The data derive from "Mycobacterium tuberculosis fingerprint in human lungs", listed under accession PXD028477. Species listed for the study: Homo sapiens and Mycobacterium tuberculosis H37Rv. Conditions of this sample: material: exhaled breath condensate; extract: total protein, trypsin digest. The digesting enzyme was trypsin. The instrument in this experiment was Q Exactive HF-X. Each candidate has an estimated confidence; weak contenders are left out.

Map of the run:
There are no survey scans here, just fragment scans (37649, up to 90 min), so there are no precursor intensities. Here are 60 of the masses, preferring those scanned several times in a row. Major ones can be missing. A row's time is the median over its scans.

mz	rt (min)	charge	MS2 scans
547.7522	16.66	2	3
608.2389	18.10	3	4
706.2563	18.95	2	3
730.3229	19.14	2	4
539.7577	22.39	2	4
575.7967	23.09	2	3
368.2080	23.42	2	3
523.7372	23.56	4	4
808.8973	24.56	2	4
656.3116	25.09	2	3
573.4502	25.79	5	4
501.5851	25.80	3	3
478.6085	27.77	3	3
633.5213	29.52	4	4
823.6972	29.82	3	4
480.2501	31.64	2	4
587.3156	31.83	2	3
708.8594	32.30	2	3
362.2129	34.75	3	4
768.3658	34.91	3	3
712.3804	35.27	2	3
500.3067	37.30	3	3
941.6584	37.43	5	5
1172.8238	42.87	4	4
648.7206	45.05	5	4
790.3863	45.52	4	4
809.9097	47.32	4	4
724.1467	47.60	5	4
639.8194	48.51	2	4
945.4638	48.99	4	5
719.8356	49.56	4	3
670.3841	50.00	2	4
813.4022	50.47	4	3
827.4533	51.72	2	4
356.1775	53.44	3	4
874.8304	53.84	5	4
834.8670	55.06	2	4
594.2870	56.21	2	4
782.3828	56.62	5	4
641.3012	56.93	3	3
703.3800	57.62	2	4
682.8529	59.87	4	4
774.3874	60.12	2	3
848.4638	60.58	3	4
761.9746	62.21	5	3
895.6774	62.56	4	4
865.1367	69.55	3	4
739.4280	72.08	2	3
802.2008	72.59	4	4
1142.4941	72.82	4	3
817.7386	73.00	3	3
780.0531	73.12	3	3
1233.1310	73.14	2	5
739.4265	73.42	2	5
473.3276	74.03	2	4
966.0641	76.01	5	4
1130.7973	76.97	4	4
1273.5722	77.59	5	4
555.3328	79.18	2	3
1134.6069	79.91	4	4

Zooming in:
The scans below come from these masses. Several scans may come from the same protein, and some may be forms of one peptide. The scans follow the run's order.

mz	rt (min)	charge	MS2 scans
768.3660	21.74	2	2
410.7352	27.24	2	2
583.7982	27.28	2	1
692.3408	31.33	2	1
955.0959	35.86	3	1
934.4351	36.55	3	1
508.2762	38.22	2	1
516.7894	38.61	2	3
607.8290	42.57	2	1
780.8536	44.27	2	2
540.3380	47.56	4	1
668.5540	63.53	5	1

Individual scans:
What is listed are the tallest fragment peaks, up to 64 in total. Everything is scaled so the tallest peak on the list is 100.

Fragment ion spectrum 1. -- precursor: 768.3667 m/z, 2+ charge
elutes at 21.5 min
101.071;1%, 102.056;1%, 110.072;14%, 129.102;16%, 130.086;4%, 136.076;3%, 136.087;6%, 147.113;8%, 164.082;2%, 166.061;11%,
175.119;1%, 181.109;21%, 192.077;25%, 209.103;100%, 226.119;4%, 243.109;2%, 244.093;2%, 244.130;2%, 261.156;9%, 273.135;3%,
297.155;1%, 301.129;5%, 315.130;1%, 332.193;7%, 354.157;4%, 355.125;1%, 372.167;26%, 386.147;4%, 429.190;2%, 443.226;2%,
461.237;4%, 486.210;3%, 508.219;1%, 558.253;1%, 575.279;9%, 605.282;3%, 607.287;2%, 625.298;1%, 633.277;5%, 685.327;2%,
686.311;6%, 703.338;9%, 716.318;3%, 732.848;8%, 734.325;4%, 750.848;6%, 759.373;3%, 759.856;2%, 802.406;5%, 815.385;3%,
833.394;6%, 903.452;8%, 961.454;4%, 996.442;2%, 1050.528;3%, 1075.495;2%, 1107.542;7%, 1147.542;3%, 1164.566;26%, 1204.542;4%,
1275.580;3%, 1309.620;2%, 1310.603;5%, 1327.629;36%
Potential peptides:
1. AHYGGFTVQNEANK, 0.99
Assigned peaks: 209.103 b_2, 1327.629 y_12, 372.167 b_3, 1164.566 y_11, 181.109 a_2, 129.102 y_1-H2O, 110.072 immonium H, 703.338 y_6, 575.279 y_5, 261.156 y_2, 732.848 y_13(2+), 147.113 y_1, 903.452 y_8, 332.193 y_3, 1107.542 y_10, 833.394 b_8, 686.311 y_6-NH3, 301.129 internal-HY, 1310.603 y_12-NH3, 802.406 y_7, 633.277 b_6, 961.454 b_9, 1204.542 b_11, 734.325 b_7, 130.086 y_1-NH3, 461.237 y_4, 354.157 b_3-H2O, 815.385 b_8-H2O, 136.076 immonium Y, 716.318 b_7-H2O, 1050.528 y_9, 605.282 a_6, 273.135 internal-HY-CO, 1275.580 b_12, 486.210 b_5, 1147.542 y_11-NH3, 429.190 b_4, 244.130 y_2-NH3, 244.093 internal-NE, 1075.495 b_10, 685.327 y_6-H2O, 1309.620 y_12-H2O, 443.226 y_4-H2O, 759.856 parent-NH3(2+), 243.109 internal-QN, 102.056 immonium E, 558.253 y_5-NH3, 315.130 internal-NEA, 101.071 immonium Q

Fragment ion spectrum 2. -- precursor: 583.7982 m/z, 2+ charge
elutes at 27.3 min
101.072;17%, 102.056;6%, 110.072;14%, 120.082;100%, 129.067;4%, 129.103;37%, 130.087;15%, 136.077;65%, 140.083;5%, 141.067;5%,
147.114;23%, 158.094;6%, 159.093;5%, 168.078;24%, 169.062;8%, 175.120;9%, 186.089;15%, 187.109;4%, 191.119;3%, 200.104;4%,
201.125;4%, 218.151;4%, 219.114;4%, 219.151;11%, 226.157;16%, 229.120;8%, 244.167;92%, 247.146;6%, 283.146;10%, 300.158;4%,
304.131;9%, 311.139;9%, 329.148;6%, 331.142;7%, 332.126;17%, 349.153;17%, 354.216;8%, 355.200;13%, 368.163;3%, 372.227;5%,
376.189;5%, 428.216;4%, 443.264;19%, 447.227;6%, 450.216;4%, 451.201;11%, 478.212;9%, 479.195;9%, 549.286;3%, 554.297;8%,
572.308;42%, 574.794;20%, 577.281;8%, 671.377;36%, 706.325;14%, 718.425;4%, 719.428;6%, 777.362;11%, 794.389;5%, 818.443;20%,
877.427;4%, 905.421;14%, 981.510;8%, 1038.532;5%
Potential peptides:
1. QGYFVEAQPK, 0.99
Assigned peaks: 120.082 immonium F, 244.167 y_2, 136.077 immonium Y, 572.308 y_5, 129.103 y_1-H2O, 671.377 y_6, 168.078 b_2-H2O, 147.114 y_1, 818.443 y_7, 574.794 parent-H2O(2+), 443.264 y_4, 101.072 a_1, 332.126 b_3-NH3, 349.153 b_3, 226.157 y_2-H2O, 186.089 b_2, 130.087 y_1-NH3, 905.421 b_8-H2O, 706.325 b_6-H2O, 355.200 y_3-NH3, 219.151 internal-FV-CO, 777.362 b_7-H2O, 283.146 internal-YF-CO, 479.195 b_4-NH3, 311.139 internal-YF, 478.212 b_4-H2O, 981.510 y_8, 229.120 internal-VE, 554.297 y_5-H2O, 577.281 b_5-H2O, 169.062 b_2-NH3, 354.216 y_3-H2O, 331.142 b_3-H2O, 102.056 immonium E, 247.146 internal-FV, 329.148 internal-EAQ, 158.094 a_2, 447.227 internal-FVEA, 1038.532 y_9, 376.189 internal-FVE, 372.227 y_3, 300.158 internal-VEA, 200.104 internal-AQ, 428.216 internal-VEAQ, 201.125 internal-VE-CO, 368.163 internal-GYF

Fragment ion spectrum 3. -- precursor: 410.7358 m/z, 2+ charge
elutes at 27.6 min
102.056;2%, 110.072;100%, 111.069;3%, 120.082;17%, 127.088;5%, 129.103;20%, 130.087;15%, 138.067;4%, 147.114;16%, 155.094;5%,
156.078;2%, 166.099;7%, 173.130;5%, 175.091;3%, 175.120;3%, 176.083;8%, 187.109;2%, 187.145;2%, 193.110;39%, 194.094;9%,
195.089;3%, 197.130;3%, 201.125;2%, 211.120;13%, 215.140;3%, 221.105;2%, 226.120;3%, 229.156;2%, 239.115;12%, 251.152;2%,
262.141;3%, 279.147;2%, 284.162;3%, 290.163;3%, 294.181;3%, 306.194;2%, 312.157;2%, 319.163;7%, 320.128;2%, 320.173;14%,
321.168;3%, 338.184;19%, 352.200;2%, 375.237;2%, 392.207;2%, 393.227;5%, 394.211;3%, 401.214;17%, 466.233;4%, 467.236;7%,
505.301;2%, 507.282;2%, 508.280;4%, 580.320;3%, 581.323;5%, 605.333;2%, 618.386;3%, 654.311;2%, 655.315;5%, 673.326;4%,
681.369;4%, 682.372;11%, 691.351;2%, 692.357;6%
Potential peptides:
1. KSQRSSK, 0.50
Assigned peaks: 129.103 y_1-H2O, 147.114 y_1, 130.087 y_1-NH3, 692.357 y_6, 605.333 y_5

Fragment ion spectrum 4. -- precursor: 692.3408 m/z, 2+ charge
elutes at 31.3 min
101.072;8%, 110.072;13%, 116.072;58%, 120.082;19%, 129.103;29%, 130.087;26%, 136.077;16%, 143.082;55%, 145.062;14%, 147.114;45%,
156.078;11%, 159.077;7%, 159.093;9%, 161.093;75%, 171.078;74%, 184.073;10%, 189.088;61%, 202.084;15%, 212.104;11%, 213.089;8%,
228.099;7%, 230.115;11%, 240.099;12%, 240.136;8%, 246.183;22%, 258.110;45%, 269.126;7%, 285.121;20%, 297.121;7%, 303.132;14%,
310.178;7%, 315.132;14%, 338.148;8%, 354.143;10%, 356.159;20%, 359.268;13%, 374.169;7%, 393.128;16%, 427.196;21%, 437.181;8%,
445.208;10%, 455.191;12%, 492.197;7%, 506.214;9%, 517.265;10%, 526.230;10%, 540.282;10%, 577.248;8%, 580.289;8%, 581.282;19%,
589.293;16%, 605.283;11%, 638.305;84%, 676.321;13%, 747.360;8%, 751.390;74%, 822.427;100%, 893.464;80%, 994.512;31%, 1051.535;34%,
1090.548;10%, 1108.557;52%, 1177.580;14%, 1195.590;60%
Potential peptides:
1. STSGGTAALGC[Cysteinyl]LVK, 0.90
Assigned peaks: 822.427 y_7, 638.305 y_5, 893.464 y_8, 161.093 a_2, 171.078 b_2-H2O, 751.390 y_6, 189.088 b_2, 1195.590 y_12, 143.082 internal-AA, 1108.557 y_11, 258.110 b_3-H2O, 147.114 y_1, 1051.535 y_10, 994.512 y_9, 129.103 y_1-H2O, 130.087 y_1-NH3, 246.183 y_2, 581.282 y_4, 589.293 y_12-H2O(2+), 393.128 internal-LGC[Cysteinyl], 202.084 internal-SGG, 303.132 internal-TSGG, 145.062 internal-SG, 315.132 b_4-H2O, 1177.580 y_12-H2O, 359.268 y_3, 212.104 internal-GTA-H2O, 230.115 internal-GTA, 517.265 y_10-H2O(2+), 184.073 internal-SGG-H2O, 1090.548 y_11-H2O, 506.214 internal-LGC[Cysteinyl]L, 159.077 internal-GT, 492.197 internal-GC[Cysteinyl]LV

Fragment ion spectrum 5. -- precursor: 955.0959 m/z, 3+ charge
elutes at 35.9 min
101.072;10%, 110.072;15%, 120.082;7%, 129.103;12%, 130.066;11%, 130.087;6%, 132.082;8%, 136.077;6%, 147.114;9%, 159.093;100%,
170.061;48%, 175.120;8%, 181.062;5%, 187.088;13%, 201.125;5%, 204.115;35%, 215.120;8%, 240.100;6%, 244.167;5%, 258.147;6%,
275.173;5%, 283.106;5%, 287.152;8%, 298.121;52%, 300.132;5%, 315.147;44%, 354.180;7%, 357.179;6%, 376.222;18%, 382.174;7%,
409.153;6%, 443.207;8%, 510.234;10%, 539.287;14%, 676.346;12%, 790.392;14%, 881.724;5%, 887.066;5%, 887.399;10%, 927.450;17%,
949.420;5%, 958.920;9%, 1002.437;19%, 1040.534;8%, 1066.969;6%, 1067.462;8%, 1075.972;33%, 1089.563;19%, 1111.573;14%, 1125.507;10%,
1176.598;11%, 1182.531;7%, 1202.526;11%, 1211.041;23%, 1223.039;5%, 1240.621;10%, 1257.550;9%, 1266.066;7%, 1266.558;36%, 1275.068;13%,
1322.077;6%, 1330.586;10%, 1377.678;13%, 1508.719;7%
Potential peptides:
1. WQQGNVFSC[Cysteinyl]SVMHEALHNHYTQK, 0.85
Assigned peaks: 159.093 immonium W, 298.121 b_2-NH3, 315.147 b_2, 1266.558 y_21-NH3(2+), 1075.972 y_17(2+), 1211.041 y_20(2+), 1002.437 y_16(2+), 376.222 y_3, 927.450 y_7, 110.072 immonium H, 539.287 y_4, 1111.573 y_9, 790.392 y_6, 1275.068 y_21(2+), 1377.678 y_11, 676.346 y_5, 129.103 y_1-H2O, 1202.526 y_20-NH3(2+), 1330.586 y_22-NH3(2+), 101.072 immonium Q, 1240.621 y_10, 1125.507 y_18(2+), 147.114 y_1, 958.920 y_15(2+), 1067.462 y_17-NH3(2+), 1040.534 y_8, 287.152 a_2, 443.207 b_3, 1508.719 y_12, 1182.531 y_19(2+), 1266.066 y_21-H2O(2+), 120.082 immonium F, 136.077 immonium Y, 1066.969 y_17-H2O(2+), 130.087 y_1-NH3, 258.147 y_2-NH3, 275.173 y_2, 949.420 parent-NH3(3+), 300.132 internal-QGN

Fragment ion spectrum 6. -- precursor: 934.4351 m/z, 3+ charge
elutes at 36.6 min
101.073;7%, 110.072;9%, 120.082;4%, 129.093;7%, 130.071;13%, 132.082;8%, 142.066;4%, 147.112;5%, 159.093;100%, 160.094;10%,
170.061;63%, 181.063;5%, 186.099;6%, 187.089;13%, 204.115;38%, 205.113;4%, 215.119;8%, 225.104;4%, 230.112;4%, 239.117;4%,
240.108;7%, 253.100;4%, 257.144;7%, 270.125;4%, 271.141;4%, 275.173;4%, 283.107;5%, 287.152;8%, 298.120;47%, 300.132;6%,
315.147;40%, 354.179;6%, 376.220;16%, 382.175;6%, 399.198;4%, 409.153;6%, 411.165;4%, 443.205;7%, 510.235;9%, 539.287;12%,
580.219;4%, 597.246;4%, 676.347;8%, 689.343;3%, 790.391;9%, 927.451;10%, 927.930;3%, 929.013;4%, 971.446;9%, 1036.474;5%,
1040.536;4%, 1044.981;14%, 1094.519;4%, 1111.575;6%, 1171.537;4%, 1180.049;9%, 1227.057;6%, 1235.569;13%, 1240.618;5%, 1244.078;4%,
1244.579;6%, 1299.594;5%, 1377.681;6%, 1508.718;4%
Compared with scan 5, this peptide measures about 61.98 Da lighter. Shared peaks include that scan's y_5, y_6, y_7, y_8, y_9, y_10, y_11 and y_12. Moved by the same mass, divided by the ion's charge: that scan's y_15(2+) to 927.930, y_16(2+) to 971.446, y_17(2+) to 1044.981, y_18(2+) to 1094.519, y_20(2+) to 1180.049.
Potential peptides:
1. WQQGNVFSC[Carbamidomethyl]SVMHEALHNHYTQK, 0.99
Assigned peaks: 159.093 immonium W, 298.120 b_2-NH3, 315.147 b_2, 376.220 y_3, 1044.981 y_17(2+), 1235.569 y_21-NH3(2+), 539.287 y_4, 160.094 immonium W M+1, 927.451 y_7, 971.446 y_16(2+), 790.391 y_6, 110.072 immonium H, 1180.049 y_20(2+), 676.347 y_5, 287.152 a_2, 101.073 immonium Q, 443.205 b_3, 1244.579 y_21(2+) M+1, 1111.575 y_9, 300.132 internal-QGN, 1377.681 y_11, 147.112 y_1, 1240.618 y_10, 1036.474 y_17-NH3(2+), 1299.594 y_22-NH3(2+), 1171.537 y_20-NH3(2+), 271.141 internal-GNV, 275.173 y_2, 1094.519 y_18(2+), 597.246 b_5-NH3, 120.082 immonium F, 1040.536 y_8, 1244.078 y_21(2+), 1508.718 y_12, 689.343 y_11(2+), 927.930 y_15(2+)

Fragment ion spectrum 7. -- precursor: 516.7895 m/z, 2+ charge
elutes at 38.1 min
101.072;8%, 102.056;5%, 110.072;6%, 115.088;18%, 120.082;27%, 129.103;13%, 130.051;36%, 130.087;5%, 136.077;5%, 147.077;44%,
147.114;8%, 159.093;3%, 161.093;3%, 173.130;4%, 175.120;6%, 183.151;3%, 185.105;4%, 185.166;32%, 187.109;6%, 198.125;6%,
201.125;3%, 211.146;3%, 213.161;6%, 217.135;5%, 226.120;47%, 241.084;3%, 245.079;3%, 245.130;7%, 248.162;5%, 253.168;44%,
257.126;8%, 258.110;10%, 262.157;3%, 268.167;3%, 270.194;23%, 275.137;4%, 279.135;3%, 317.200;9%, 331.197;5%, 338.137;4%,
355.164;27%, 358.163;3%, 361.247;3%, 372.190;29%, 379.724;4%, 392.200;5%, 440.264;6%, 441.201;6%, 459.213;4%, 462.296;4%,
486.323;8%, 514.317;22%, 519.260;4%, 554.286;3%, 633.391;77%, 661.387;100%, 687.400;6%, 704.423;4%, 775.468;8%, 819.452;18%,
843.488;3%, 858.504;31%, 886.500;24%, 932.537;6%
Potential peptides:
1. IRPFFPQQ, 0.99
Assigned peaks: 661.387 b_5, 633.391 a_5, 226.120 internal-PQ, 253.168 b_2-NH3, 147.077 y_1, 130.051 y_1-NH3, 858.504 a_7, 372.190 y_3, 355.164 y_3-NH3, 120.082 immonium F, 886.500 b_7, 270.194 b_2, 514.317 b_4, 258.110 y_2-NH3, 486.323 a_4, 257.126 y_2-H2O, 101.072 immonium Q, 245.130 internal-PF, 198.125 internal-PQ-CO, 392.200 internal-PFF, 217.135 internal-PF-CO, 331.197 b_5(2+), 379.724 b_6(2+), 519.260 y_4, 275.137 y_2
Probable co-eluting peptide: VLDELTLTK/2 at m/z 516.31, with 147.114 y_1, 213.161 b_2, 248.162 y_2, 361.247 y_3, 462.296 y_4, 704.423 y_6, 819.452 y_7, 932.537 y_8

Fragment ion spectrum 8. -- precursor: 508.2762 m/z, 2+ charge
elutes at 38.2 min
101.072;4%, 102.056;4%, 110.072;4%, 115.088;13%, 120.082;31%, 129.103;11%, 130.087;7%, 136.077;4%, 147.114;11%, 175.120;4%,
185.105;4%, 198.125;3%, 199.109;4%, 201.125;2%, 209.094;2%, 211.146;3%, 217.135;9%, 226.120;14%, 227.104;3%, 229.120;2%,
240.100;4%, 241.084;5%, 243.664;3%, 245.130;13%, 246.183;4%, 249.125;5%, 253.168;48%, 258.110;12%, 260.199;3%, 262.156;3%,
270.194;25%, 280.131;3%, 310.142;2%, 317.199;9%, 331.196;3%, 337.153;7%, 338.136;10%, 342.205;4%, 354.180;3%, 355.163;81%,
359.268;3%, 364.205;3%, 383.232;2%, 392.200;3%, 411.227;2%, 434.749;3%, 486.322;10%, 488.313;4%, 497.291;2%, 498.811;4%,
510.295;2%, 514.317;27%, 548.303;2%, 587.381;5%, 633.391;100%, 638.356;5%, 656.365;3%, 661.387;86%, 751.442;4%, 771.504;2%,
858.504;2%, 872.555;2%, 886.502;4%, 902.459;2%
Against scan 7, the neutral mass is about 17.03 Da lighter. Recurring here: that scan's b_2, b_4, b_5, b_5(2+) and b_7. Shifted by that mass: scan 7's y_2 to 258.110, y_3 to 355.163.
Potential peptides:
1. IRPFFPQQ[Ammonia-loss], 0.70
Assigned peaks: 633.391 a_5, 661.387 b_5, 355.163 y_3, 253.168 b_2-NH3, 120.082 immonium F, 514.317 b_4, 270.194 b_2, 226.120 internal-PQ, 245.130 internal-PF, 258.110 y_2, 486.322 a_4, 338.136 y_3-NH3, 217.135 internal-PF-CO, 337.153 y_3-H2O, 241.084 y_2-NH3, 240.100 y_2-H2O, 886.502 b_7, 101.072 immonium Q, 331.196 b_5(2+), 392.200 internal-PFF, 198.125 internal-PQ-CO, 434.749 b_7-H2O(2+), 858.504 a_7, 548.303 internal-RPFF, 497.291 b_4-NH3, 902.459 y_7

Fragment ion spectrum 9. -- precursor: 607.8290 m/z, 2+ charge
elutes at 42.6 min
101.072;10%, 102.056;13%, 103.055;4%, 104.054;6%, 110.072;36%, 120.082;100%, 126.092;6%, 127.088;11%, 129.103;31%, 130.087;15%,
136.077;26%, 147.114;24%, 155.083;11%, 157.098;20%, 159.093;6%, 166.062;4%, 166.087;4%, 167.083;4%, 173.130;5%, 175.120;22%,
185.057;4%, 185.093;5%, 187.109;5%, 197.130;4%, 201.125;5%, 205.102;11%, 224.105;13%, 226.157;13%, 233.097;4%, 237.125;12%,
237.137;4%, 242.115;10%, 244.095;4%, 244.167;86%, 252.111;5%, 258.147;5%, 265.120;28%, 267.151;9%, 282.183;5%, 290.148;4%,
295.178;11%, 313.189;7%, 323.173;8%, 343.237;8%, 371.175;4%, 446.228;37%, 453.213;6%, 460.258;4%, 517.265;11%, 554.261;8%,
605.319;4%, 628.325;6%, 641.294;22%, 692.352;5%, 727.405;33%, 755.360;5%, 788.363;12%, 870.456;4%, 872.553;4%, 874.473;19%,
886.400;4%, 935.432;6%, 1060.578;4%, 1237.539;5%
Potential peptides:
1. GPSVFPLAPSS[Formyl]K, 0.45
2. GPSVFPLAPS[Formyl]SK, 0.45
Positional isomers that this scan does not fully resolve.
Assigned peaks (first sequence): 120.082 immonium F, 446.228 y_4, 727.405 y_7, 129.103 y_1-H2O, 147.114 y_1, 874.473 y_8, 130.087 y_1-NH3, 224.105 b_3-H2O, 127.088 a_2, 517.265 y_5, 155.083 b_2, 242.115 b_3, 323.173 b_4-H2O, 282.183 internal-PLA, 1060.578 y_10

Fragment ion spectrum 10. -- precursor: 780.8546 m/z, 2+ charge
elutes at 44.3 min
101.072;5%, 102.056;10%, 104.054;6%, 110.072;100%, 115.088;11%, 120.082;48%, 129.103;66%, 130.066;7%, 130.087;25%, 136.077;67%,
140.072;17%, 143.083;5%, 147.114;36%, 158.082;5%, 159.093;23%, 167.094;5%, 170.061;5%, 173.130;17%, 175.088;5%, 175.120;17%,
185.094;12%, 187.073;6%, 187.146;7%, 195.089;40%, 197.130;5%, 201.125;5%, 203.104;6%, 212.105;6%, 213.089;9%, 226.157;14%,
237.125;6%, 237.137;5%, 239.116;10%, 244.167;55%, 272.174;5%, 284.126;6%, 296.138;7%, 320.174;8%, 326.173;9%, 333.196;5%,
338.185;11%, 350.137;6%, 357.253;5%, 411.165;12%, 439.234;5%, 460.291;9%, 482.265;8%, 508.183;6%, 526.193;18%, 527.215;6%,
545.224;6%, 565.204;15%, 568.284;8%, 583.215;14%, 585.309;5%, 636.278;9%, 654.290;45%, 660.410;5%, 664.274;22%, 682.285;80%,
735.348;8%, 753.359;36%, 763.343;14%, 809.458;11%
Potential peptides:
1. HGTDDGVVWM[Oxidation]NWK, 0.99
Assigned peaks: 110.072 immonium H, 682.285 b_7, 129.103 y_1-H2O, 654.290 a_7, 195.089 b_2, 147.114 y_1, 130.087 y_1-NH3, 159.093 immonium W, 664.274 b_7-H2O, 526.193 b_5, 565.204 b_6-H2O, 583.215 b_6, 763.343 b_8-H2O, 411.165 b_4, 296.138 b_3, 104.054 immonium M, 508.183 b_5-H2O, 167.094 a_2, 333.196 y_2

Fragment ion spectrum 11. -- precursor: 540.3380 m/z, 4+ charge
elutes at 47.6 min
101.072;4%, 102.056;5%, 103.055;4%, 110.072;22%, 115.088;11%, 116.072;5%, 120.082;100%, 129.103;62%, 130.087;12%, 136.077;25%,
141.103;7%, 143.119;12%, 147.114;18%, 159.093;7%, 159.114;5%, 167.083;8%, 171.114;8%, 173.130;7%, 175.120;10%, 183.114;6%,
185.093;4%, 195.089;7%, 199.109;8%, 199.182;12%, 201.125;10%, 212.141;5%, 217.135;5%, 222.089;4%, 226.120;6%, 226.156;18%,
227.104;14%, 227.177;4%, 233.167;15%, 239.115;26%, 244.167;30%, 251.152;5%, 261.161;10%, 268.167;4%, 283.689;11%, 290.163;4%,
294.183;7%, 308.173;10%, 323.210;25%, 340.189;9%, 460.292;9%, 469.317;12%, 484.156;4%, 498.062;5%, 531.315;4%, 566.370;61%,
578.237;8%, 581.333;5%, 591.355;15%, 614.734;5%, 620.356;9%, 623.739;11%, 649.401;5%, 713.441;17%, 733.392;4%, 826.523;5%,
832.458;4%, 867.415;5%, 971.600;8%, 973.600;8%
Potential peptides:
1. GLHLQALKPTKPGLLPSLFK, 0.90
Assigned peaks: 120.082 immonium F, 129.103 y_1-H2O, 110.072 immonium H, 147.114 y_1, 591.355 y_5, 143.119 a_2, 130.087 y_1-NH3, 308.173 b_3, 620.356 b_6, 971.600 y_9, 171.114 b_2, 294.183 y_2, 649.401 y_12(2+), 290.163 b_3-H2O, 101.072 immonium Q, 268.167 internal-PGL

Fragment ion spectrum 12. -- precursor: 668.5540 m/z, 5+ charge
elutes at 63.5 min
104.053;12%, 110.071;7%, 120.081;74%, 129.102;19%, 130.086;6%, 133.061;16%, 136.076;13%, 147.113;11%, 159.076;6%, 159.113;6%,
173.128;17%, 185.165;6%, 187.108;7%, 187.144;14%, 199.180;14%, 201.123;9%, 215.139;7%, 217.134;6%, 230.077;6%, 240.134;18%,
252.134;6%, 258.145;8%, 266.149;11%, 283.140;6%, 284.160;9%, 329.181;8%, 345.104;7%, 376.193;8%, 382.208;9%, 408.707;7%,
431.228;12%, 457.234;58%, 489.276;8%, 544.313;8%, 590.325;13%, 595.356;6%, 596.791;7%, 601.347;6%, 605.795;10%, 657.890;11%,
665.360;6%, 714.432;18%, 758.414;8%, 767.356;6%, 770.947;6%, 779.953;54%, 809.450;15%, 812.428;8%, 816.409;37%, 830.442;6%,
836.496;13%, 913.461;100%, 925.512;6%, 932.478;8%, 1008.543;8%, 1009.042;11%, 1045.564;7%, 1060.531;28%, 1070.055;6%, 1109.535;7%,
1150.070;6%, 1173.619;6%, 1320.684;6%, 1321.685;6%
Potential peptides: no peptide assigned
Seems to contain ions of: GTVAAPSVFIFPPSDEQLK/3 at m/z 668.35, with 147.113 y_1, 159.076 b_2, 258.145 b_3, 329.181 b_4, 816.409 y_7, 830.442 b_9, 913.461 y_8, 1060.531 y_9, 1173.619 y_10, 1320.684 y_11

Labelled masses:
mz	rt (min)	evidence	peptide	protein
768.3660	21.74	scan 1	AHYGGFTVQNEANK	FGB
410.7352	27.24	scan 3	KSQRSSK (only a guess)	-
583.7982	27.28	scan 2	QGYFVEAQPK	APCS
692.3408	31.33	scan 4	STSGGTAALGC[Cysteinyl]LVK	Immunoglobulin gamma-1 heavy chain (P0DOX5) (or a close relative)
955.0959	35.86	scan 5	WQQGNVFSC[Cysteinyl]SVMHEALHNHYTQK	Immunoglobulin gamma-1 heavy chain (P0DOX5) (or a close relative)
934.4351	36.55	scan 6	WQQGNVFSC[Carbamidomethyl]SVMHEALHNHYTQK	Immunoglobulin gamma-1 heavy chain (P0DOX5) (or a close relative)
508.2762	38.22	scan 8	IRPFFPQQ[Ammonia-loss] (uncertain)	FGB, if the peptide is right
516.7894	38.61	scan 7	IRPFFPQQ	FGB
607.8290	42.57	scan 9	GPSVFPLAPSS[Formyl]K (site uncertain)	Immunoglobulin gamma-1 heavy chain (P0DOX5) (or a close relative)
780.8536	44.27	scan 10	HGTDDGVVWM[Oxidation]NWK	FGB
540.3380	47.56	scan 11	GLHLQALKPTKPGLLPSLFK	SERPINA10
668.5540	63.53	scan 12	unknown	-

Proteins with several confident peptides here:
- Scans 1, 7 and 10: 3 peptides of Fibrinogen beta chain (FGB, P02675). These scans cover residues 354-367, 459-471 and 484-491 of its 491 residues. Scan 8 may belong here too.
- Scans 4, 5, 6 and 9: 3 peptides of Immunoglobulin gamma-1 heavy chain (P0DOX5). These scans cover residues 124-149 and 419-441 of its 449 residues. Each could also come from a close relative.